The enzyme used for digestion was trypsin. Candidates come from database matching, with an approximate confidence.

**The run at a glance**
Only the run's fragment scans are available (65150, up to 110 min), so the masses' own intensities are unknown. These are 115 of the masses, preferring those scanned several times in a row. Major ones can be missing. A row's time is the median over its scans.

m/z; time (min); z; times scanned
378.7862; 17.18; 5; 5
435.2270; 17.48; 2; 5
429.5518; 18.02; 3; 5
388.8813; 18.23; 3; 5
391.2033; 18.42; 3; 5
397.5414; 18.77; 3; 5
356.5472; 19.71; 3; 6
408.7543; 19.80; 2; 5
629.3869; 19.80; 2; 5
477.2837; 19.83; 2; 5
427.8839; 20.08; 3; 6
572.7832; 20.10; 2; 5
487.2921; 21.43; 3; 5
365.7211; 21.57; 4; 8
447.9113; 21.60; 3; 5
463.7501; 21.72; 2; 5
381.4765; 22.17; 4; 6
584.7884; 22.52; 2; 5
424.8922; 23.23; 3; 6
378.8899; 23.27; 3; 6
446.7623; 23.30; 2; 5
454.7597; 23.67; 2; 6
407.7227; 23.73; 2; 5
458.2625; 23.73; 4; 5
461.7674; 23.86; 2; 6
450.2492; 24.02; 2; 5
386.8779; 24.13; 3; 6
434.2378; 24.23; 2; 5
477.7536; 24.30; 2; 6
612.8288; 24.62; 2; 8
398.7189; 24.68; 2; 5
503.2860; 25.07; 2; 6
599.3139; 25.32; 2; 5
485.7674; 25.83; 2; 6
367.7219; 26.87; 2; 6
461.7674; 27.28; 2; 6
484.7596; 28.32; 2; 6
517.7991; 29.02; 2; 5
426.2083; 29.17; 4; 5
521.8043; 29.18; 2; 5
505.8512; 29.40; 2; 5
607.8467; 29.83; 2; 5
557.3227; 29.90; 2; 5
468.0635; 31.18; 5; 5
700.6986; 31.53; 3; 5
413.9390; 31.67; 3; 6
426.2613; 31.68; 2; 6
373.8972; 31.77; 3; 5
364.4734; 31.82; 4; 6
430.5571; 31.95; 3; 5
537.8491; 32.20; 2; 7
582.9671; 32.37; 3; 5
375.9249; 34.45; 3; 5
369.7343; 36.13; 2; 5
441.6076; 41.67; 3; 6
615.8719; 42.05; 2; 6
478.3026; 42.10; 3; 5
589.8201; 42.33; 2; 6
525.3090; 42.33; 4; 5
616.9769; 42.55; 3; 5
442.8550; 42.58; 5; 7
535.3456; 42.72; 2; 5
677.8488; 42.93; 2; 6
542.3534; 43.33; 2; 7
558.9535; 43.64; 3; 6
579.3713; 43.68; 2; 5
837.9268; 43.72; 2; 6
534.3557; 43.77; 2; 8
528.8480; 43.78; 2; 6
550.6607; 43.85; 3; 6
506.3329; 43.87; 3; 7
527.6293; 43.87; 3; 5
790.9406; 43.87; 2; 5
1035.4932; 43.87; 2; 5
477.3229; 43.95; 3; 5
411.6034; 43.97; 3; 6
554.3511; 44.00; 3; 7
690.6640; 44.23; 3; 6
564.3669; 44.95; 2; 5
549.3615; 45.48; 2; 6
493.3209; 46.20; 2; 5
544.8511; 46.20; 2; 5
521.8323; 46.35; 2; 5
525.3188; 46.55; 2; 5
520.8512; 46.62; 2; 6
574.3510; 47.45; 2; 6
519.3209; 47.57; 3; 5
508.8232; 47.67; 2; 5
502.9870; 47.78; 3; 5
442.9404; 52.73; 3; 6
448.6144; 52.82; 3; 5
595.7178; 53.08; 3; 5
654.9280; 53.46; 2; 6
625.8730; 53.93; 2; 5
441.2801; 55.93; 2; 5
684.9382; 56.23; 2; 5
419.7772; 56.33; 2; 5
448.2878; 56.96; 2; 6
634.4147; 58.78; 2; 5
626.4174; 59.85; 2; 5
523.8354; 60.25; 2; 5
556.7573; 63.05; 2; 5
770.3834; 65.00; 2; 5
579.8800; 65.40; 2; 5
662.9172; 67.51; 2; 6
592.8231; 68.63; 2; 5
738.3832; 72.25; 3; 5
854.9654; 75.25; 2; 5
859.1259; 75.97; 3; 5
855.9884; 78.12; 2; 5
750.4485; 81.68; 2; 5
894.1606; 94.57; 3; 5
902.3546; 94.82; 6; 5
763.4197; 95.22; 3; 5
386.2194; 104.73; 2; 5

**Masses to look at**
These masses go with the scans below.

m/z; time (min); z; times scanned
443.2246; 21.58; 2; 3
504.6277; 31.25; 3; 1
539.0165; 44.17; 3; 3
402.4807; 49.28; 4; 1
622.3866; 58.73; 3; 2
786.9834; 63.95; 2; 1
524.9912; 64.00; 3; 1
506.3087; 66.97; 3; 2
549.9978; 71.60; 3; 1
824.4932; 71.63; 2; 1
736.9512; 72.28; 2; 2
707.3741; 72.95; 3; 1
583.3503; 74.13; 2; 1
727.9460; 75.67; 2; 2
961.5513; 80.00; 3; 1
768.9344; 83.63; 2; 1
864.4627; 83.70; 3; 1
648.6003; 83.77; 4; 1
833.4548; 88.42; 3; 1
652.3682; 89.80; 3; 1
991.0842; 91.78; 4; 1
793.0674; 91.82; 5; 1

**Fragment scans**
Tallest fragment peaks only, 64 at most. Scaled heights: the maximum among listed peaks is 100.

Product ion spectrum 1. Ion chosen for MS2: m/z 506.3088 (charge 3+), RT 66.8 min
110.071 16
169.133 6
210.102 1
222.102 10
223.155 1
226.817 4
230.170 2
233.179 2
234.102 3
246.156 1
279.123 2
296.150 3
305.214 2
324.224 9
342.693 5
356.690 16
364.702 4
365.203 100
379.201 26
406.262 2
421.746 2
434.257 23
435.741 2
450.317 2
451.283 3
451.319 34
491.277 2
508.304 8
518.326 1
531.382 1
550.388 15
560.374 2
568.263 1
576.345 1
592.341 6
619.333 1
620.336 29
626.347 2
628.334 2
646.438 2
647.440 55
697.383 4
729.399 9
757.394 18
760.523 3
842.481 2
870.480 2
Best match: (+304.21)-EWHLPVK(+304.21) - 99%
Ion assignments:
110.071 16 Imm-H
169.133 6 none
210.102 1 none
222.102 10 none
223.155 1 none
226.817 4 none
230.170 2 none
233.179 2 none
234.102 3 none
246.156 1 none
279.123 2 none
296.150 3 none
305.214 2 whole tag
324.224 9 y3++
342.693 5 none
356.690 16 none
364.702 4 none
365.203 100 none
379.201 26 b3++
406.262 2 a1
421.746 2 none
434.257 23 b1
435.741 2 b4++
450.317 2 none
451.283 3 none
451.319 34 y1
491.277 2 none
508.304 8 none
518.326 1 none
531.382 1 none
550.388 15 y2
560.374 2 none
568.263 1 none
576.345 1 none
592.341 6 a2
619.333 1 none
620.336 29 b2
626.347 2 none
628.334 2 none
646.438 2 none
647.440 55 y3
697.383 4 none
729.399 9 a3
757.394 18 b3
760.523 3 y4
842.481 2 a4
870.480 2 b4

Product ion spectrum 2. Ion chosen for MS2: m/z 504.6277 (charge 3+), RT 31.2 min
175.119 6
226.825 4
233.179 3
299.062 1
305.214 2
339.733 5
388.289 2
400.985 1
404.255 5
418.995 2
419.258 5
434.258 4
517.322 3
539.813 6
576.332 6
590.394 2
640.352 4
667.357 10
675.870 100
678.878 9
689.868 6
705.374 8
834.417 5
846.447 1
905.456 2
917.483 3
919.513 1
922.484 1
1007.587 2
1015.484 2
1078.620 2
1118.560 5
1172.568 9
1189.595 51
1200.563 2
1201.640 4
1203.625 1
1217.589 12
Best match: (+304.21)-EAAEQ(+0.98)AK(+304.21)R - 99%
Ion assignments:
175.119 6 y1
226.825 4 none
233.179 3 none
299.062 1 none
305.214 2 whole tag
339.733 5 y3++
388.289 2 none
400.985 1 none
404.255 5 y4++
418.995 2 none
419.258 5 none
434.258 4 b1
517.322 3 none
539.813 6 y7++
576.332 6 b3
590.394 2 y2-NH3
640.352 4 none
667.357 10 none
675.870 100 none
678.878 9 none
689.868 6 none
705.374 8 b4
834.417 5 b5
846.447 1 none
905.456 2 b6
917.483 3 none
919.513 1 y5-NH3
922.484 1 none
1007.587 2 y6
1015.484 2 none
1078.620 2 y7
1118.560 5 none
1172.568 9 none
1189.595 51 none
1200.563 2 none
1201.640 4 none
1203.625 1 none
1217.589 12 none

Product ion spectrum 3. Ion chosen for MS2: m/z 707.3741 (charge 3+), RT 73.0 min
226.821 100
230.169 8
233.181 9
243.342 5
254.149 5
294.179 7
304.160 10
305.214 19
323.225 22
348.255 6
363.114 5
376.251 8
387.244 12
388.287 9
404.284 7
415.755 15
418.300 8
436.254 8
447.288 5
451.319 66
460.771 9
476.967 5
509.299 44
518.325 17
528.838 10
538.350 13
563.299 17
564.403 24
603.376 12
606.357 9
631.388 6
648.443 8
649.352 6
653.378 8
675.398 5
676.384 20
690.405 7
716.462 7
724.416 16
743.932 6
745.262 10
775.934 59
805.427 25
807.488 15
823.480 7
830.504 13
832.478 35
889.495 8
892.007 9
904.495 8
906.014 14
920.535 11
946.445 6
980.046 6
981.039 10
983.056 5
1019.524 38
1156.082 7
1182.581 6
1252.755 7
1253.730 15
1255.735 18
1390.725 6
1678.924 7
Best match: (+304.21)-EEIEVDYMGGEIK(+304.21) - 99%
Ion assignments:
226.821 100 none
230.169 8 none
233.181 9 none
243.342 5 none
254.149 5 none
294.179 7 none
304.160 10 none
305.214 19 whole tag
323.225 22 none
348.255 6 none
363.114 5 none
376.251 8 none
387.244 12 none
388.287 9 none
404.284 7 none
415.755 15 none
418.300 8 none
436.254 8 none
447.288 5 none
451.319 66 y1
460.771 9 none
476.967 5 none
509.299 44 none
518.325 17 none
528.838 10 none
538.350 13 none
563.299 17 b2
564.403 24 y2
603.376 12 none
606.357 9 none
631.388 6 none
648.443 8 none
649.352 6 none
653.378 8 none
675.398 5 none
676.384 20 b3
690.405 7 none
716.462 7 none
724.416 16 none
743.932 6 none
745.262 10 none
775.934 59 none
805.427 25 b4
807.488 15 y5
823.480 7 none
830.504 13 none
832.478 35 none
889.495 8 none
892.007 9 none
904.495 8 b5
906.014 14 none
920.535 11 none
946.445 6 none
980.046 6 none
981.039 10 none
983.056 5 none
1019.524 38 b6
1156.082 7 none
1182.581 6 b7
1252.755 7 none
1253.730 15 none
1255.735 18 none
1390.725 6 none
1678.924 7 none

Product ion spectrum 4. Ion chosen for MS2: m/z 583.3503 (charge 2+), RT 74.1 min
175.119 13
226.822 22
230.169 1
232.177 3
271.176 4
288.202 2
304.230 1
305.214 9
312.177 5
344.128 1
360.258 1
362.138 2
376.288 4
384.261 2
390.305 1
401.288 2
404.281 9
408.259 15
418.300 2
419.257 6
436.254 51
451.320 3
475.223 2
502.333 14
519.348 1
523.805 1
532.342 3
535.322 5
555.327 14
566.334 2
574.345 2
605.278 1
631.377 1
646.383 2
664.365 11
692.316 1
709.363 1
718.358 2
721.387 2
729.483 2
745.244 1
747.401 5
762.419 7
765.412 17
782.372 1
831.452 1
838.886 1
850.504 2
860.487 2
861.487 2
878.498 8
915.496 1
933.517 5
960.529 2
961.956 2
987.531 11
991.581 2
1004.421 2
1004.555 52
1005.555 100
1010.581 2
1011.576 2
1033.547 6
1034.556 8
Best match: (+304.21)-VMETLLR - 99%
Ion assignments:
175.119 13 y1
226.822 22 none
230.169 1 none
232.177 3 none
271.176 4 y2-NH3
288.202 2 y2
304.230 1 none
305.214 9 whole tag
312.177 5 none
344.128 1 internal MET-H2O
360.258 1 none
362.138 2 internal MET
376.288 4 a1
384.261 2 y3-NH3
390.305 1 none
401.288 2 y3
404.281 9 b1
408.259 15 none
418.300 2 none
419.257 6 none
436.254 51 none
451.320 3 none
475.223 2 internal METL
502.333 14 y4
519.348 1 none
523.805 1 none
532.342 3 none
535.322 5 b2
555.327 14 none
566.334 2 none
574.345 2 p-H2O++
605.278 1 none
631.377 1 y5
646.383 2 none
664.365 11 b3
692.316 1 none
709.363 1 none
718.358 2 none
721.387 2 none
729.483 2 none
745.244 1 none
747.401 5 b4-H2O
762.419 7 y6
765.412 17 b4
782.372 1 none
831.452 1 none
838.886 1 none
850.504 2 a5
860.487 2 b5-H2O
861.487 2 b5-H2O isotope
878.498 8 b5
915.496 1 none
933.517 5 none
960.529 2 none
961.956 2 none
987.531 11 none
991.581 2 b6
1004.421 2 none
1004.555 52 none
1005.555 100 none
1010.581 2 none
1011.576 2 none
1033.547 6 none
1034.556 8 none

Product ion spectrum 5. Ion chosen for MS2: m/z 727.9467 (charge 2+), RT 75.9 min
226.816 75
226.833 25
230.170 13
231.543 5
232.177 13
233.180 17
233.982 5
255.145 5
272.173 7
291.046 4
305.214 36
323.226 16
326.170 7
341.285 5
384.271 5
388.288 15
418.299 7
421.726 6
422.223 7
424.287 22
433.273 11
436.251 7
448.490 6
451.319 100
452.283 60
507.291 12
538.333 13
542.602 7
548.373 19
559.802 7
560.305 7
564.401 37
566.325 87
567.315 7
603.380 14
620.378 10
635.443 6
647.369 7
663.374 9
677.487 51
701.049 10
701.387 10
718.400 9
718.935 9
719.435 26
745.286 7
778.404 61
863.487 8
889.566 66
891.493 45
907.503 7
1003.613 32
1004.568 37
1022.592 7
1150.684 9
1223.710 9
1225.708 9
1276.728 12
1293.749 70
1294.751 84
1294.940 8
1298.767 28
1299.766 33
Best match: (+304.21)-FNPDLLK(+304.21) - 99%
Ion assignments:
226.816 75 none
226.833 25 none
230.170 13 none
231.543 5 none
232.177 13 none
233.180 17 none
233.982 5 none
255.145 5 none
272.173 7 none
291.046 4 none
305.214 36 whole tag
323.226 16 none
326.170 7 internal PDL
341.285 5 none
384.271 5 none
388.288 15 none
418.299 7 none
421.726 6 none
422.223 7 none
424.287 22 a1
433.273 11 none
436.251 7 none
448.490 6 none
451.319 100 y1
452.283 60 b1
507.291 12 none
538.333 13 a2
542.602 7 none
548.373 19 none
559.802 7 none
560.305 7 none
564.401 37 y2
566.325 87 b2
567.315 7 none
603.380 14 none
620.378 10 none
635.443 6 none
647.369 7 none
663.374 9 b3
677.487 51 y3
701.049 10 none
701.387 10 none
718.400 9 none
718.935 9 p-H2O++
719.435 26 p-NH3++
745.286 7 none
778.404 61 b4
863.487 8 none
889.566 66 y5
891.493 45 b5
907.503 7 none
1003.613 32 y6
1004.568 37 b6
1022.592 7 none
1150.684 9 none
1223.710 9 none
1225.708 9 none
1276.728 12 none
1293.749 70 none
1294.751 84 none
1294.940 8 none
1298.767 28 none
1299.766 33 none

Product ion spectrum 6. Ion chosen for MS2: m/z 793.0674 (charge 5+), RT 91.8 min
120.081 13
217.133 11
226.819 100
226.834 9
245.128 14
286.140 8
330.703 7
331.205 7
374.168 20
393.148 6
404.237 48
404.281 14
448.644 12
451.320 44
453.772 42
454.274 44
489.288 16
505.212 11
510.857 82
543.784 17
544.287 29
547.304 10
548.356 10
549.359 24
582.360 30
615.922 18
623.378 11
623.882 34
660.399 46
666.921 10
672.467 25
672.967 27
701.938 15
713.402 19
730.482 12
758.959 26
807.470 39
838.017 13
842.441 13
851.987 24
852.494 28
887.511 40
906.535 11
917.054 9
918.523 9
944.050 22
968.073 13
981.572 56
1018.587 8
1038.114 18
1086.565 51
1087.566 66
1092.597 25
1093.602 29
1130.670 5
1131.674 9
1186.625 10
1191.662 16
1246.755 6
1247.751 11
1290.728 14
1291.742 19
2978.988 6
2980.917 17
Best match: (+304.21)-VLAK(+304.21)PLIDESTGEIIADANAELNAAIIK(+304.21)R - 90%
Ion assignments:
120.081 13 none
217.133 11 none
226.819 100 none
226.834 9 none
245.128 14 none
286.140 8 none
330.703 7 none
331.205 7 none
374.168 20 none
393.148 6 none
404.237 48 none
404.281 14 b1
448.644 12 none
451.320 44 none
453.772 42 none
454.274 44 none
489.288 16 none
505.212 11 none
510.857 82 b4++
543.784 17 none
544.287 29 none
547.304 10 none
548.356 10 none
549.359 24 none
582.360 30 none
615.922 18 b6++
623.378 11 none
623.882 34 none
660.399 46 none
666.921 10 none
672.467 25 b7++
672.967 27 b7++ isotope
701.938 15 y10++
713.402 19 none
730.482 12 none
758.959 26 y11++
807.470 39 none
838.017 13 b10++
842.441 13 none
851.987 24 y13++
852.494 28 y13++ isotope
887.511 40 y14++
906.535 11 none
917.054 9 b12++
918.523 9 none
944.050 22 y15++
968.073 13 none
981.572 56 b13++
1018.587 8 none
1038.114 18 b14++
1086.565 51 none
1087.566 66 none
1092.597 25 none
1093.602 29 none
1130.670 5 none
1131.674 9 none
1186.625 10 none
1191.662 16 none
1246.755 6 none
1247.751 11 none
1290.728 14 none
1291.742 19 none
2978.988 6 none
2980.917 17 none

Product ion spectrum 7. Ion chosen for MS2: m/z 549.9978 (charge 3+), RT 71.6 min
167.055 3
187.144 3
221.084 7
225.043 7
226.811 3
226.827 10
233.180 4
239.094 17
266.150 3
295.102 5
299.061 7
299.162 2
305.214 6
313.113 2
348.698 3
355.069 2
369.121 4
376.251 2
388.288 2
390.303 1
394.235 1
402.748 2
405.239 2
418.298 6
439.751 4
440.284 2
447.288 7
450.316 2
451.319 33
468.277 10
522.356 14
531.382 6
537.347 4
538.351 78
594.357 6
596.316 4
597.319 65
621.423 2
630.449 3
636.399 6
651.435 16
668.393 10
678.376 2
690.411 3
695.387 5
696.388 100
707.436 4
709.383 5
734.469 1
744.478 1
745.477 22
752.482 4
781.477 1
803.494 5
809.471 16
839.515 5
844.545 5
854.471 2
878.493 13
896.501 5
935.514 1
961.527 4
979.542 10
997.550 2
Best match: (+304.21)-YEVISTLSK(+304.21) - 99%
Ion assignments:
167.055 3 none
187.144 3 none
221.084 7 none
225.043 7 none
226.811 3 none
226.827 10 none
233.180 4 none
239.094 17 none
266.150 3 none
295.102 5 none
299.061 7 none
299.162 2 none
305.214 6 whole tag
313.113 2 none
348.698 3 none
355.069 2 none
369.121 4 none
376.251 2 none
388.288 2 none
390.303 1 none
394.235 1 none
402.748 2 none
405.239 2 none
418.298 6 none
439.751 4 none
440.284 2 a1
447.288 7 none
450.316 2 none
451.319 33 y1
468.277 10 b1
522.356 14 none
531.382 6 none
537.347 4 none
538.351 78 y2
594.357 6 none
596.316 4 none
597.319 65 b2
621.423 2 none
630.449 3 none
636.399 6 none
651.435 16 y3
668.393 10 a3
678.376 2 b3-H2O
690.411 3 none
695.387 5 none
696.388 100 b3
707.436 4 none
709.383 5 none
734.469 1 y4-H2O
744.478 1 none
745.477 22 none
752.482 4 y4
781.477 1 a4
803.494 5 none
809.471 16 b4
839.515 5 y5
844.545 5 none
854.471 2 none
878.493 13 b5-H2O
896.501 5 b5
935.514 1 none
961.527 4 none
979.542 10 b6-H2O
997.550 2 b6

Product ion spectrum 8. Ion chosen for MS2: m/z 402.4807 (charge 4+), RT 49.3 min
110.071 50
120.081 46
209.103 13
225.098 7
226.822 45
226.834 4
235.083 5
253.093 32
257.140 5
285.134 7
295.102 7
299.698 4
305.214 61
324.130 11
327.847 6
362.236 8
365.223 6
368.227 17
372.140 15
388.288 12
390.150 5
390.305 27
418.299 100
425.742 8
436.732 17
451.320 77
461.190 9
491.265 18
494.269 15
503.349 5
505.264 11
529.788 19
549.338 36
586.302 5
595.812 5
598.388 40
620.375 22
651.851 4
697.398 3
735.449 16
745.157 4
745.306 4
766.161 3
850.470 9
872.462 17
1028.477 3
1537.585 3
Best match: (+304.21)-LMAHDHFK(+304.21) - 99%
Ion assignments:
110.071 50 Imm-H
120.081 46 Imm-F
209.103 13 internal AH
225.098 7 internal HD-CO
226.822 45 none
226.834 4 none
235.083 5 none
253.093 32 internal HD
257.140 5 internal HF-CO
285.134 7 internal HF
295.102 7 none
299.698 4 y2++
305.214 61 whole tag
324.130 11 internal AHD
327.847 6 none
362.236 8 none
365.223 6 none
368.227 17 y3++
372.140 15 none
388.288 12 none
390.150 5 internal HDH
390.305 27 a1
418.299 100 b1
425.742 8 y4++
436.732 17 b5++
451.320 77 y1
461.190 9 internal AHDH
491.265 18 none
494.269 15 y5++
503.349 5 none
505.264 11 b6++
529.788 19 y6++
549.338 36 b2
586.302 5 y7-H2O++
595.812 5 none
598.388 40 y2
620.375 22 b3
651.851 4 none
697.398 3 none
735.449 16 y3
745.157 4 none
745.306 4 none
766.161 3 none
850.470 9 y4
872.462 17 b5
1028.477 3 none
1537.585 3 none

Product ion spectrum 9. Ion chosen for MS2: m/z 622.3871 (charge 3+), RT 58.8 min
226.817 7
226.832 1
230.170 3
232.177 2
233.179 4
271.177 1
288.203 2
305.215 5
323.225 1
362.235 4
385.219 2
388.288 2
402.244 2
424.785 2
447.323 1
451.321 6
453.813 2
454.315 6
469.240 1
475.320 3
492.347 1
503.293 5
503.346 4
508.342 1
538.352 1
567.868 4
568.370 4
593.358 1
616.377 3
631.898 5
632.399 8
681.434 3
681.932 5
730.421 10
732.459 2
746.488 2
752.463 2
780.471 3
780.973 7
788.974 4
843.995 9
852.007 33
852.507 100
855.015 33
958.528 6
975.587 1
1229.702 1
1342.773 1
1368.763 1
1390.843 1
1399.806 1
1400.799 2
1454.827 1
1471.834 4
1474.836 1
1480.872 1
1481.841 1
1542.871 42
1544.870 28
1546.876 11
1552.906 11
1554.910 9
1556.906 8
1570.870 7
Best match: (+304.21)-GIK(+304.21)VEQVTNLR - 99%
Ion assignments:
226.817 7 none
226.832 1 none
230.170 3 none
232.177 2 none
233.179 4 none
271.177 1 y2-NH3
288.203 2 y2
305.215 5 whole tag
323.225 1 none
362.235 4 b1
385.219 2 y3-NH3
388.288 2 none
402.244 2 y3
424.785 2 none
447.323 1 a2
451.321 6 none
453.813 2 none
454.315 6 b3++
469.240 1 none
475.320 3 b2
492.347 1 none
503.293 5 y4
503.346 4 none
508.342 1 none
538.352 1 none
567.868 4 none
568.370 4 b5++
593.358 1 none
616.377 3 p-H2O+++
631.898 5 none
632.399 8 b6++
681.434 3 none
681.932 5 b7++
730.421 10 y6
732.459 2 b8++
746.488 2 none
752.463 2 y10++
780.471 3 b9-H2O++
780.973 7 none
788.974 4 none
843.995 9 none
852.007 33 none
852.507 100 none
855.015 33 none
958.528 6 y8
975.587 1 none
1229.702 1 none
1342.773 1 none
1368.763 1 none
1390.843 1 y9
1399.806 1 none
1400.799 2 none
1454.827 1 none
1471.834 4 none
1474.836 1 none
1480.872 1 none
1481.841 1 none
1542.871 42 none
1544.870 28 none
1546.876 11 none
1552.906 11 none
1554.910 9 none
1556.906 8 none
1570.870 7 none

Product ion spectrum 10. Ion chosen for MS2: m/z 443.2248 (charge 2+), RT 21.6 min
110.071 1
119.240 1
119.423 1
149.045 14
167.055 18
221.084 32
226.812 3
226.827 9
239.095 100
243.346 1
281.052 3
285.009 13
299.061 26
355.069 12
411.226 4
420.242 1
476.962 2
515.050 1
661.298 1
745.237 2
Best match: unknown

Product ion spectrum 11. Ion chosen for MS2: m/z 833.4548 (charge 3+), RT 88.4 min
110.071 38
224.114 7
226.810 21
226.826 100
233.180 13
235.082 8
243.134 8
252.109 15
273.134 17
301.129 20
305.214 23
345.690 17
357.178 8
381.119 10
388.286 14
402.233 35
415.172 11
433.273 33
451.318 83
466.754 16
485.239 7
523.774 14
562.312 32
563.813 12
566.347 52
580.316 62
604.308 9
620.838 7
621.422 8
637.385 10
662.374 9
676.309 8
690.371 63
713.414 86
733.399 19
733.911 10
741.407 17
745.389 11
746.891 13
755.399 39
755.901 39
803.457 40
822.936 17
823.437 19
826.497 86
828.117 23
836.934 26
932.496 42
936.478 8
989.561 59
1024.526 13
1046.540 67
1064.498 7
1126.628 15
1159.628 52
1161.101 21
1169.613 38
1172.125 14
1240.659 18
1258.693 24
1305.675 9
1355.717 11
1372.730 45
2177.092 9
Best match: (+304.21)-QEQLENLVNHYLFDK(+304.21) - 99%
Ion assignments:
110.071 38 Imm-H
224.114 7 internal NH-CO
226.810 21 none
226.826 100 none
233.180 13 none
235.082 8 none
243.134 8 internal LE
252.109 15 internal NH
273.134 17 internal HY-CO
301.129 20 internal HY
305.214 23 whole tag
345.690 17 none
357.178 8 internal LEN
381.119 10 none
388.286 14 none
402.233 35 none
415.172 11 internal NHY
433.273 33 b1
451.318 83 y1
466.754 16 none
485.239 7 none
523.774 14 none
562.312 32 b2
563.813 12 y6++
566.347 52 y2
580.316 62 none
604.308 9 none
620.838 7 y7++
621.422 8 none
637.385 10 none
662.374 9 a3
676.309 8 none
690.371 63 b3
713.414 86 y3
733.399 19 none
733.911 10 none
741.407 17 none
745.389 11 none
746.891 13 b10-NH3++
755.399 39 b10++
755.901 39 b10++ isotope
803.457 40 b4
822.936 17 none
823.437 19 none
826.497 86 y4
828.117 23 none
836.934 26 b11++
932.496 42 b5
936.478 8 none
989.561 59 y5
1024.526 13 b14++
1046.540 67 b6
1064.498 7 none
1126.628 15 y6
1159.628 52 b7
1161.101 21 none
1169.613 38 none
1172.125 14 none
1240.659 18 y7
1258.693 24 b8
1305.675 9 none
1355.717 11 b9-NH3
1372.730 45 b9
2177.092 9 none

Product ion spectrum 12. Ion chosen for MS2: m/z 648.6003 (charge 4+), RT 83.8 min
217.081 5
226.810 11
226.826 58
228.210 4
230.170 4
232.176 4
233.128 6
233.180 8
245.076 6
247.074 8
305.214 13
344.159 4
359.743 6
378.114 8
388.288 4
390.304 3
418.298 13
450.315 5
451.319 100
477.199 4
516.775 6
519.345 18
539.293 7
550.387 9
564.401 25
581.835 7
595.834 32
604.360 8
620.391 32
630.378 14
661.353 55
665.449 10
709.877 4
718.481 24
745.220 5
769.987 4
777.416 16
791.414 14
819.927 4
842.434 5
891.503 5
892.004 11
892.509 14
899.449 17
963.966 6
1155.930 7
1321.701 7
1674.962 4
Best match: (+304.21)-FGREPWLMPYTDETLK(+304.21) - 99%
Ion assignments:
217.081 5 internal TD
226.810 11 none
226.826 58 none
228.210 4 none
230.170 4 none
232.176 4 none
233.128 6 none
233.180 8 none
245.076 6 internal DE
247.074 8 none
305.214 13 whole tag
344.159 4 none
359.743 6 none
378.114 8 none
388.288 4 none
390.304 3 none
418.298 13 none
450.315 5 none
451.319 100 y1
477.199 4 internal PYTD
516.775 6 none
519.345 18 none
539.293 7 b6++
550.387 9 none
564.401 25 y2
581.835 7 none
595.834 32 b7++
604.360 8 none
620.391 32 none
630.378 14 none
661.353 55 b8++
665.449 10 y3
709.877 4 b9++
718.481 24 none
745.220 5 none
769.987 4 none
777.416 16 b4-NH3
791.414 14 b10++
819.927 4 none
842.434 5 y11-NH3++
891.503 5 b5
892.004 11 none
892.509 14 none
899.449 17 b12++
963.966 6 b13++
1155.930 7 none
1321.701 7 b8
1674.962 4 none

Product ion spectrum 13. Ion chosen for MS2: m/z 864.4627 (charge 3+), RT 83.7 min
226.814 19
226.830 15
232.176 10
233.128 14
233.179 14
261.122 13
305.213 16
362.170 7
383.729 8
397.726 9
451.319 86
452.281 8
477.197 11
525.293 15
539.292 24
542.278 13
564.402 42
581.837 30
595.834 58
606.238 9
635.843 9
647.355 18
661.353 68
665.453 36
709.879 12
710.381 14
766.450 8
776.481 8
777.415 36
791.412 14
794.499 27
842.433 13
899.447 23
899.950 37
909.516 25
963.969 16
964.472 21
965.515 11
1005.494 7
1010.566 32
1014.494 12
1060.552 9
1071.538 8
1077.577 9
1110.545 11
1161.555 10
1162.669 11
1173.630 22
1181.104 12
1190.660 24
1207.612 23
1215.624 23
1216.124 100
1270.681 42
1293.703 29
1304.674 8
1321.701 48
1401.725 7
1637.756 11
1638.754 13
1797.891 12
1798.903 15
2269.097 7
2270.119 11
The same neutral mass as scan 12, at another charge and at about the same time. The peaks in common include that scan's b8++, b9++, b10++, b12++, b13++, y1, y2 and y3.
Best match: (+304.21)-FGREPWLMPYTDETLK(+304.21) - 99%
Ion assignments:
226.814 19 none
226.830 15 none
232.176 10 none
233.128 14 internal PY-CO
233.179 14 none
261.122 13 internal PY
305.213 16 whole tag
362.170 7 internal PYT
383.729 8 none
397.726 9 b4++
451.319 86 y1
452.281 8 b1
477.197 11 internal PYTD
525.293 15 none
539.292 24 b6++
542.278 13 none
564.402 42 y2
581.837 30 none
595.834 58 b7++
606.238 9 internal PYTDE
635.843 9 y8++
647.355 18 none
661.353 68 b8++
665.453 36 y3
709.879 12 b9++
710.381 14 b9++ isotope
766.450 8 none
776.481 8 y4-H2O
777.415 36 b4-NH3
791.412 14 b10++
794.499 27 y4
842.433 13 y11-NH3++
899.447 23 b12++
899.950 37 b12++ isotope
909.516 25 y5
963.969 16 b13++
964.472 21 b13++ isotope
965.515 11 none
1005.494 7 b14-H2O++
1010.566 32 y6
1014.494 12 b14++
1060.552 9 b6-NH3
1071.538 8 none
1077.577 9 b6
1110.545 11 none
1161.555 10 none
1162.669 11 a7
1173.630 22 y7
1181.104 12 none
1190.660 24 b7
1207.612 23 none
1215.624 23 none
1216.124 100 none
1270.681 42 y8
1293.703 29 a8
1304.674 8 b8-NH3
1321.701 48 b8
1401.725 7 y9
1637.756 11 none
1638.754 13 none
1797.891 12 b12
1798.903 15 b12 isotope
2269.097 7 none
2270.119 11 none

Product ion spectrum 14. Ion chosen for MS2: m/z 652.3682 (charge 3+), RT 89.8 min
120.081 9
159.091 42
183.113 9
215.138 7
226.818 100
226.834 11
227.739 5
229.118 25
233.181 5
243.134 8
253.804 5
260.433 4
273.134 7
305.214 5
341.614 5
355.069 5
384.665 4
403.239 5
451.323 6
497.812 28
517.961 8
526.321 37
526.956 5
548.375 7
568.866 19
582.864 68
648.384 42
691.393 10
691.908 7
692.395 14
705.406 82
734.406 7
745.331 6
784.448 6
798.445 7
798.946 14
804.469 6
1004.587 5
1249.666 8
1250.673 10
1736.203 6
Best match: (+304.21)-K(+304.21)AADGIMNWLEV - 90%
Ion assignments:
120.081 9 none
159.091 42 Imm-W
183.113 9 none
215.138 7 internal LE-CO
226.818 100 none
226.834 11 none
227.739 5 none
229.118 25 y2-H2O
233.181 5 none
243.134 8 internal LE
253.804 5 none
260.433 4 none
273.134 7 none
305.214 5 whole tag
341.614 5 none
355.069 5 none
384.665 4 none
403.239 5 none
451.323 6 none
497.812 28 b4++
517.961 8 none
526.321 37 b5++
526.956 5 none
548.375 7 none
568.866 19 none
582.864 68 b6++
648.384 42 b7++
691.393 10 none
691.908 7 none
692.395 14 none
705.406 82 b8++
734.406 7 none
745.331 6 none
784.448 6 none
798.445 7 b9++
798.946 14 none
804.469 6 none
1004.587 5 none
1249.666 8 none
1250.673 10 none
1736.203 6 none

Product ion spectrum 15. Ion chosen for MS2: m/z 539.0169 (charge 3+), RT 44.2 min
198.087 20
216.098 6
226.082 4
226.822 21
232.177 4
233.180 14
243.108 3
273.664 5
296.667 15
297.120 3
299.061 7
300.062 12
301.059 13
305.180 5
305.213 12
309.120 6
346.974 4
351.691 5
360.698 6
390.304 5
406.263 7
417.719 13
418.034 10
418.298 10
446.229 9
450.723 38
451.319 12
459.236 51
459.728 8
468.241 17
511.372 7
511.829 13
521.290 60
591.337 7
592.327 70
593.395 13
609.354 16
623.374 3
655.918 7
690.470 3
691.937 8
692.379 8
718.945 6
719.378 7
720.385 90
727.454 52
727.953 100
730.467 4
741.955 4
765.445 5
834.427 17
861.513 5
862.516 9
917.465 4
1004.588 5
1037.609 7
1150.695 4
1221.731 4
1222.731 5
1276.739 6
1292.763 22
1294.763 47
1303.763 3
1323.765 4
Best match: (+304.21)-IK(+304.21)GDAAK(+304.21) - 90%
Ion assignments:
198.087 20 none
216.098 6 none
226.082 4 none
226.822 21 none
232.177 4 none
233.180 14 none
243.108 3 none
273.664 5 none
296.667 15 none
297.120 3 none
299.061 7 none
300.062 12 none
301.059 13 none
305.180 5 none
305.213 12 whole tag
309.120 6 none
346.974 4 none
351.691 5 none
360.698 6 none
390.304 5 a1
406.263 7 none
417.719 13 none
418.034 10 none
418.298 10 b1
446.229 9 none
450.723 38 none
451.319 12 y1
459.236 51 none
459.728 8 none
468.241 17 none
511.372 7 none
511.829 13 b4++
521.290 60 none
591.337 7 none
592.327 70 none
593.395 13 y3
609.354 16 none
623.374 3 none
655.918 7 none
690.470 3 none
691.937 8 none
692.379 8 none
718.945 6 none
719.378 7 none
720.385 90 none
727.454 52 none
727.953 100 none
730.467 4 none
741.955 4 none
765.445 5 y5
834.427 17 none
861.513 5 none
862.516 9 none
917.465 4 none
1004.588 5 none
1037.609 7 none
1150.695 4 none
1221.731 4 none
1222.731 5 none
1276.739 6 none
1292.763 22 none
1294.763 47 none
1303.763 3 none
1323.765 4 none

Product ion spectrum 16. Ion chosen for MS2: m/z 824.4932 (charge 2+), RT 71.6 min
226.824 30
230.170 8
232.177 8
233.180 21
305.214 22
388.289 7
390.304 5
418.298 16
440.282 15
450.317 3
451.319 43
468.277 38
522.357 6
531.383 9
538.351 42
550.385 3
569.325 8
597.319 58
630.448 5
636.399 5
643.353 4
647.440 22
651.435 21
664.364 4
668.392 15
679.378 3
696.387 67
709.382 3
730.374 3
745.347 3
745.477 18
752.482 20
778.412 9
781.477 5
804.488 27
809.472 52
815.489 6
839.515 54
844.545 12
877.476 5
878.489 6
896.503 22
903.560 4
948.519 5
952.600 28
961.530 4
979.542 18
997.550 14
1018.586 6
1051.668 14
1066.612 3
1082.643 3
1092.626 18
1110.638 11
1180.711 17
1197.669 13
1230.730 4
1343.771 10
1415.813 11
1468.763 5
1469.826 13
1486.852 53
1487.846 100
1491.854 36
The same neutral mass as scan 7, at another charge and at about the same time. Recurring here: scan 7's b4, b5, b6, y1, y2, y3, y4 and y5.
Best match: (+304.21)-YEVISTLSK(+304.21) - 99%
Ion assignments:
226.824 30 none
230.170 8 none
232.177 8 none
233.180 21 none
305.214 22 whole tag
388.289 7 none
390.304 5 none
418.298 16 none
440.282 15 a1
450.317 3 none
451.319 43 y1
468.277 38 b1
522.357 6 none
531.383 9 none
538.351 42 y2
550.385 3 none
569.325 8 a2
597.319 58 b2
630.448 5 none
636.399 5 none
643.353 4 none
647.440 22 none
651.435 21 y3
664.364 4 none
668.392 15 a3
679.378 3 none
696.387 67 b3
709.382 3 none
730.374 3 none
745.347 3 none
745.477 18 none
752.482 20 y4
778.412 9 none
781.477 5 a4
804.488 27 none
809.472 52 b4
815.489 6 p-H2O++
839.515 54 y5
844.545 12 none
877.476 5 none
878.489 6 b5-H2O
896.503 22 b5
903.560 4 none
948.519 5 none
952.600 28 y6
961.530 4 none
979.542 18 b6-H2O
997.550 14 b6
1018.586 6 none
1051.668 14 y7
1066.612 3 none
1082.643 3 a7
1092.626 18 b7-H2O
1110.638 11 b7
1180.711 17 y8
1197.669 13 b8
1230.730 4 none
1343.771 10 none
1415.813 11 none
1468.763 5 none
1469.826 13 none
1486.852 53 none
1487.846 100 none
1491.854 36 none

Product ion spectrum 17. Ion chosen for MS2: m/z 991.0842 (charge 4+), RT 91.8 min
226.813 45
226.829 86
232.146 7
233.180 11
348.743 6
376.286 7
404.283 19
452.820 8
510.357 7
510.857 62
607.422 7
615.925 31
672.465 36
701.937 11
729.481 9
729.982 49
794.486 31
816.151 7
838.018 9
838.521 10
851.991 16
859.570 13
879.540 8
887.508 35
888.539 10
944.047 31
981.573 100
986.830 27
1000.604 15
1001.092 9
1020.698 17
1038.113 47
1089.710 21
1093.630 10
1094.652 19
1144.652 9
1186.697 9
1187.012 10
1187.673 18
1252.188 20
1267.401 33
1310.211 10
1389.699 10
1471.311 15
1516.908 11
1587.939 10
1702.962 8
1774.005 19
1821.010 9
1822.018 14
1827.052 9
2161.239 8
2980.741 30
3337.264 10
The same neutral mass as scan 6, at another charge and at about the same time. The peaks in common include that scan's b7++, b10++, b13++, b14++, y10++, y13++, y14++ and y15++.
Best match: (+304.21)-VLAK(+304.21)PLIDESTGEIIADANAELNAAIIK(+304.21)R - 99%
Ion assignments:
226.813 45 none
226.829 86 none
232.146 7 none
233.180 11 none
348.743 6 none
376.286 7 a1
404.283 19 b1
452.820 8 y5++
510.357 7 none
510.857 62 b4++
607.422 7 y2
615.925 31 b6++
672.465 36 b7++
701.937 11 y10++
729.481 9 none
729.982 49 b8++
794.486 31 b9++
816.151 7 none
838.018 9 b10++
838.521 10 b10++ isotope
851.991 16 y13++
859.570 13 none
879.540 8 b11-H2O++
887.508 35 y14++
888.539 10 b11++
944.047 31 y15++
981.573 100 b13++
986.830 27 p-NH3++++
1000.604 15 y16++
1001.092 9 none
1020.698 17 b4
1038.113 47 b14++
1089.710 21 y7
1093.630 10 y18++
1094.652 19 b15++
1144.652 9 none
1186.697 9 y28+++
1187.012 10 none
1187.673 18 b17++
1252.188 20 y21++
1267.401 33 none
1310.211 10 none
1389.699 10 none
1471.311 15 y25++
1516.908 11 y11
1587.939 10 y12
1702.962 8 y13
1774.005 19 y14
1821.010 9 none
1822.018 14 none
1827.052 9 none
2161.239 8 none
2980.741 30 none
3337.264 10 none

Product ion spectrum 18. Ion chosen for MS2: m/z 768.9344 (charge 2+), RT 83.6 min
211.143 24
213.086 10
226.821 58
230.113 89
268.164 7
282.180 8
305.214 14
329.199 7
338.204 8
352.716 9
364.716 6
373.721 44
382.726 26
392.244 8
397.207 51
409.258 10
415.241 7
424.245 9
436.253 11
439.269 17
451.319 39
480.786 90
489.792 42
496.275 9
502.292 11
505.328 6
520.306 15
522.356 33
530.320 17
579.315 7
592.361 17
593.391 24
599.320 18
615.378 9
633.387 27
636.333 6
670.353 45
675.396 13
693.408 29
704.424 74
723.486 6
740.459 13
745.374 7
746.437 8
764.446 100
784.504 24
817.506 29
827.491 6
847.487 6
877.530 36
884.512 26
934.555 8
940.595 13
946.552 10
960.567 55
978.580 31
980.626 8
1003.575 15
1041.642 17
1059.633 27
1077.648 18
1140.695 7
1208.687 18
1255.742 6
Best match: (+304.21)-SLSTAITVMVPN - 99%
Ion assignments:
211.143 24 none
213.086 10 y2-NH3
226.821 58 none
230.113 89 y2
268.164 7 none
282.180 8 none
305.214 14 whole tag
329.199 7 none
338.204 8 none
352.716 9 none
364.716 6 none
373.721 44 none
382.726 26 none
392.244 8 b1
397.207 51 none
409.258 10 none
415.241 7 none
424.245 9 none
436.253 11 none
439.269 17 none
451.319 39 none
480.786 90 none
489.792 42 none
496.275 9 none
502.292 11 none
505.328 6 b2
520.306 15 none
522.356 33 none
530.320 17 none
579.315 7 none
592.361 17 b3
593.391 24 none
599.320 18 none
615.378 9 none
633.387 27 none
636.333 6 none
670.353 45 none
675.396 13 b4-H2O
693.408 29 b4
704.424 74 none
723.486 6 none
740.459 13 none
745.374 7 none
746.437 8 b5-H2O
764.446 100 b5
784.504 24 none
817.506 29 none
827.491 6 none
847.487 6 none
877.530 36 b6
884.512 26 none
934.555 8 none
940.595 13 none
946.552 10 none
960.567 55 b7-H2O
978.580 31 b7
980.626 8 none
1003.575 15 none
1041.642 17 none
1059.633 27 b8-H2O
1077.648 18 b8
1140.695 7 none
1208.687 18 b9
1255.742 6 none

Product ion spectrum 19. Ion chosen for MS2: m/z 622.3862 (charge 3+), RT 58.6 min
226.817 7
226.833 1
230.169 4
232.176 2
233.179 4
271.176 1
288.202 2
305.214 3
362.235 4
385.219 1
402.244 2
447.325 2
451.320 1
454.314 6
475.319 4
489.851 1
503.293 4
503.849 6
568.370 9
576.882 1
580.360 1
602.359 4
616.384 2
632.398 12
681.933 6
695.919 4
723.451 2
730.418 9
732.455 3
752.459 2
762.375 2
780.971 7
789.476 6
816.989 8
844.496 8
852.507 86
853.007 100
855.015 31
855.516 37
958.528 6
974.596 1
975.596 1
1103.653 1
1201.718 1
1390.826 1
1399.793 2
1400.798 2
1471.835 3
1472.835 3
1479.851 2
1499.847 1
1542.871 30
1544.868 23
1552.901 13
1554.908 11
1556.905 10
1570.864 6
The same precursor as scan 9 and at about the same time. Recurring here: that scan's b8++, y2, y3, y4, y6, y8, y9 and y10++.
Best match: (+304.21)-GIK(+304.21)VEQVTNLR - 99%
Ion assignments:
226.817 7 none
226.833 1 none
230.169 4 none
232.176 2 none
233.179 4 none
271.176 1 y2-NH3
288.202 2 y2
305.214 3 whole tag
362.235 4 b1
385.219 1 y3-NH3
402.244 2 y3
447.325 2 a2
451.320 1 none
454.314 6 b3++
475.319 4 b2
489.851 1 none
503.293 4 y4
503.849 6 b4++
568.370 9 b5++
576.882 1 none
580.360 1 none
602.359 4 y5
616.384 2 p-H2O+++
632.398 12 b6++
681.933 6 b7++
695.919 4 y9++
723.451 2 b8-H2O++
730.418 9 y6
732.455 3 b8++
752.459 2 y10++
762.375 2 none
780.971 7 b9-NH3++
789.476 6 b9++
816.989 8 none
844.496 8 none
852.507 86 none
853.007 100 none
855.015 31 none
855.516 37 none
958.528 6 y8
974.596 1 none
975.596 1 none
1103.653 1 none
1201.718 1 none
1390.826 1 y9
1399.793 2 none
1400.798 2 none
1471.835 3 none
1472.835 3 none
1479.851 2 none
1499.847 1 none
1542.871 30 none
1544.868 23 none
1552.901 13 none
1554.908 11 none
1556.905 10 none
1570.864 6 none

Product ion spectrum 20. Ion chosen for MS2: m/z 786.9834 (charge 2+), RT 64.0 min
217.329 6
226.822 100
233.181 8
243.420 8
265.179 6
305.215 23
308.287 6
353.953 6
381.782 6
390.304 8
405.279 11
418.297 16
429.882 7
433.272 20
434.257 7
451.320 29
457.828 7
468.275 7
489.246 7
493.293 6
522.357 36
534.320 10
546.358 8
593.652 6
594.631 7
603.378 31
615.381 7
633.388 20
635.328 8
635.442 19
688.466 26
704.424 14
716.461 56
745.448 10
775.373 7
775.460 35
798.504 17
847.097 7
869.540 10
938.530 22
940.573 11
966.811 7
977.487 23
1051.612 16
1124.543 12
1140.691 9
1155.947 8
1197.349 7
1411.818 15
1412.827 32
Best match: (+304.21)-QTVAAYIAK(+304.21) - 99%
Ion assignments:
217.329 6 none
226.822 100 none
233.181 8 none
243.420 8 none
265.179 6 none
305.215 23 whole tag
308.287 6 none
353.953 6 none
381.782 6 none
390.304 8 none
405.279 11 a1
418.297 16 none
429.882 7 none
433.272 20 b1
434.257 7 none
451.320 29 y1
457.828 7 none
468.275 7 none
489.246 7 none
493.293 6 none
522.357 36 y2
534.320 10 b2
546.358 8 none
593.652 6 none
594.631 7 none
603.378 31 none
615.381 7 b3-H2O
633.388 20 b3
635.328 8 none
635.442 19 y3
688.466 26 none
704.424 14 b4
716.461 56 none
745.448 10 none
775.373 7 none
775.460 35 b5
798.504 17 y4
847.097 7 none
869.540 10 y5
938.530 22 b6
940.573 11 y6
966.811 7 none
977.487 23 none
1051.612 16 b7
1124.543 12 none
1140.691 9 y8
1155.947 8 none
1197.349 7 none
1411.818 15 none
1412.827 32 none

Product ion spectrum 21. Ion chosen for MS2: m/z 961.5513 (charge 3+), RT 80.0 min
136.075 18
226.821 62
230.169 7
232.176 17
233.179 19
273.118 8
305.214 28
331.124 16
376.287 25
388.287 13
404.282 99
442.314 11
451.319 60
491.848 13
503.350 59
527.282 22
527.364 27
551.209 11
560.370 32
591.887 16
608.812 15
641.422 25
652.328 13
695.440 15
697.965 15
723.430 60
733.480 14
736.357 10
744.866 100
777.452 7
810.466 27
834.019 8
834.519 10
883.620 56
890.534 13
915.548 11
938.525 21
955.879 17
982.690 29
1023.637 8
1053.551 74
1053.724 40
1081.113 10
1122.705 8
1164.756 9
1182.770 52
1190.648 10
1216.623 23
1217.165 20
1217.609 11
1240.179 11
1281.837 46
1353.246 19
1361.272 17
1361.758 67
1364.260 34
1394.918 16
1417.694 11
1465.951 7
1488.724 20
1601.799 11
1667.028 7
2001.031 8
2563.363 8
Best match: (+304.21)-VVGYSQDYSNAIVEAVK(+304.21)K(+304.21) - 99%
Ion assignments:
136.075 18 Imm-Y
226.821 62 none
230.169 7 none
232.176 17 none
233.179 19 none
273.118 8 internal SNA
305.214 28 whole tag
331.124 16 internal SQD
376.287 25 a1
388.287 13 none
404.282 99 b1
442.314 11 y2++
451.319 60 y1
491.848 13 y3++
503.350 59 b2
527.282 22 none
527.364 27 y4++
551.209 11 none
560.370 32 b3
591.887 16 y5++
608.812 15 none
641.422 25 y6++
652.328 13 none
695.440 15 a4
697.965 15 y7++
723.430 60 b4
733.480 14 y8++
736.357 10 none
744.866 100 none
777.452 7 none
810.466 27 b5
834.019 8 y10++
834.519 10 y10++ isotope
883.620 56 y2
890.534 13 none
915.548 11 y11++
938.525 21 b6
955.879 17 p-NH3+++
982.690 29 y3
1023.637 8 none
1053.551 74 b7
1053.724 40 y4
1081.113 10 none
1122.705 8 none
1164.756 9 y5-H2O
1182.770 52 y5
1190.648 10 y16++
1216.623 23 b8
1217.165 20 none
1217.609 11 none
1240.179 11 y17++
1281.837 46 y6
1353.246 19 none
1361.272 17 none
1361.758 67 none
1364.260 34 none
1394.918 16 y7
1417.694 11 b10
1465.951 7 y8
1488.724 20 b11
1601.799 11 b12
1667.028 7 y10
2001.031 8 none
2563.363 8 none

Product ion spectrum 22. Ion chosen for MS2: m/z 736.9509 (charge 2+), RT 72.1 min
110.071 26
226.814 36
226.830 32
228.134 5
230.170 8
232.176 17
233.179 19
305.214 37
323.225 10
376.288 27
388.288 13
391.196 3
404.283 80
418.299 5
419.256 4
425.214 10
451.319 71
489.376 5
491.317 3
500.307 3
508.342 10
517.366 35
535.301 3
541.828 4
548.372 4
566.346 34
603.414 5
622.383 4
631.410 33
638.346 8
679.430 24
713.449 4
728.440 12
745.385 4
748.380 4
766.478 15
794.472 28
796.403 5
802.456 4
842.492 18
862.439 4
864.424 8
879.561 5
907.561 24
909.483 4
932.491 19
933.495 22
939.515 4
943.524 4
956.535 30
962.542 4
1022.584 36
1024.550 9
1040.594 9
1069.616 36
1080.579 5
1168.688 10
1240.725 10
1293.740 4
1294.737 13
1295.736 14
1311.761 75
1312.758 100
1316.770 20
Best match: (+304.21)-VINYLN(+0.98)K(+304.21) - 99%
Ion assignments:
110.071 26 none
226.814 36 none
226.830 32 none
228.134 5 internal IN
230.170 8 none
232.176 17 none
233.179 19 none
305.214 37 whole tag
323.225 10 none
376.288 27 a1
388.288 13 none
391.196 3 internal INY
404.283 80 b1
418.299 5 none
419.256 4 none
425.214 10 none
451.319 71 y1
489.376 5 a2
491.317 3 none
500.307 3 none
508.342 10 none
517.366 35 b2
535.301 3 none
541.828 4 none
548.372 4 none
566.346 34 y2
603.414 5 a3
622.383 4 none
631.410 33 b3
638.346 8 none
679.430 24 y3
713.449 4 none
728.440 12 p-NH3++
745.385 4 none
748.380 4 none
766.478 15 a4
794.472 28 b4
796.403 5 none
802.456 4 none
842.492 18 y4
862.439 4 none
864.424 8 none
879.561 5 a5
907.561 24 b5
909.483 4 none
932.491 19 none
933.495 22 none
939.515 4 y5-NH3
943.524 4 none
956.535 30 y5
962.542 4 none
1022.584 36 b6
1024.550 9 none
1040.594 9 none
1069.616 36 y6
1080.579 5 none
1168.688 10 none
1240.725 10 none
1293.740 4 none
1294.737 13 none
1295.736 14 none
1311.761 75 none
1312.758 100 none
1316.770 20 none

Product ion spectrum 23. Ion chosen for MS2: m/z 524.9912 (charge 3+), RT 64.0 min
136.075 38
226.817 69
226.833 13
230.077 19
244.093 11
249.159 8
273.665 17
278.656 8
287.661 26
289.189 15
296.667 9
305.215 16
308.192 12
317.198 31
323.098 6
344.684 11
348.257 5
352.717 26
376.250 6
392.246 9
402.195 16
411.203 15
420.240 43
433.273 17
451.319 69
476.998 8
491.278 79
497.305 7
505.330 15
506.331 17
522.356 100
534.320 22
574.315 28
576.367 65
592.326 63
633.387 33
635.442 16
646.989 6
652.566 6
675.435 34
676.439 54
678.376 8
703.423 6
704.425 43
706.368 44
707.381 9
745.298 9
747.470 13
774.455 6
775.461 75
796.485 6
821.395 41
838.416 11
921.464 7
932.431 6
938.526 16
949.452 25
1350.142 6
The same neutral mass as scan 20, in a different charge state and at about the same time. Recurring here: scan 20's b2, b3, b4, b5, b6, y1, y2 and y3.
Best match: (+304.21)-QTVAAYIAK(+304.21) - 99%
Ion assignments:
136.075 38 Imm-Y
226.817 69 none
226.833 13 none
230.077 19 none
244.093 11 none
249.159 8 none
273.665 17 none
278.656 8 none
287.661 26 none
289.189 15 none
296.667 9 none
305.215 16 whole tag
308.192 12 none
317.198 31 none
323.098 6 none
344.684 11 none
348.257 5 none
352.717 26 none
376.250 6 none
392.246 9 none
402.195 16 none
411.203 15 none
420.240 43 none
433.273 17 b1
451.319 69 y1
476.998 8 none
491.278 79 none
497.305 7 none
505.330 15 y2-NH3
506.331 17 none
522.356 100 y2
534.320 22 b2
574.315 28 none
576.367 65 none
592.326 63 none
633.387 33 b3
635.442 16 y3
646.989 6 none
652.566 6 none
675.435 34 none
676.439 54 none
678.376 8 none
703.423 6 none
704.425 43 b4
706.368 44 none
707.381 9 none
745.298 9 none
747.470 13 a5
774.455 6 none
775.461 75 b5
796.485 6 none
821.395 41 none
838.416 11 none
921.464 7 none
932.431 6 none
938.526 16 b6
949.452 25 none
1350.142 6 none

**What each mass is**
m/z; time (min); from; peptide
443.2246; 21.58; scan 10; unknown
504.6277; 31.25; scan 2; (+304.21)-EAAEQ(+0.98)AK(+304.21)R
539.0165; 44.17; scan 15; (+304.21)-IK(+304.21)GDAAK(+304.21)
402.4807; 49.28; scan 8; (+304.21)-LMAHDHFK(+304.21)
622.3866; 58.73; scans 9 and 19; (+304.21)-GIK(+304.21)VEQVTNLR
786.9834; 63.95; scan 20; (+304.21)-QTVAAYIAK(+304.21)
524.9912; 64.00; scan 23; (+304.21)-QTVAAYIAK(+304.21)
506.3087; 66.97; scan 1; (+304.21)-EWHLPVK(+304.21)
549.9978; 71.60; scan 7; (+304.21)-YEVISTLSK(+304.21)
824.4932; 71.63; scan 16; (+304.21)-YEVISTLSK(+304.21)
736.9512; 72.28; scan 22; (+304.21)-VINYLN(+0.98)K(+304.21)
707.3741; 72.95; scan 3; (+304.21)-EEIEVDYMGGEIK(+304.21)
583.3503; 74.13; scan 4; (+304.21)-VMETLLR
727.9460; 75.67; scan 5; (+304.21)-FNPDLLK(+304.21)
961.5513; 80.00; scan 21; (+304.21)-VVGYSQDYSNAIVEAVK(+304.21)K(+304.21)
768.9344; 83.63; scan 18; (+304.21)-SLSTAITVMVPN
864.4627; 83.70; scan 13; (+304.21)-FGREPWLMPYTDETLK(+304.21)
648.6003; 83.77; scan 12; (+304.21)-FGREPWLMPYTDETLK(+304.21)
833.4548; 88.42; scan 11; (+304.21)-QEQLENLVNHYLFDK(+304.21)
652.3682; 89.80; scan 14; (+304.21)-K(+304.21)AADGIMNWLEV
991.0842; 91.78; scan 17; (+304.21)-VLAK(+304.21)PLIDESTGEIIADANAELNAAIIK(+304.21)R
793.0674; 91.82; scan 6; (+304.21)-VLAK(+304.21)PLIDESTGEIIADANAELNAAIIK(+304.21)R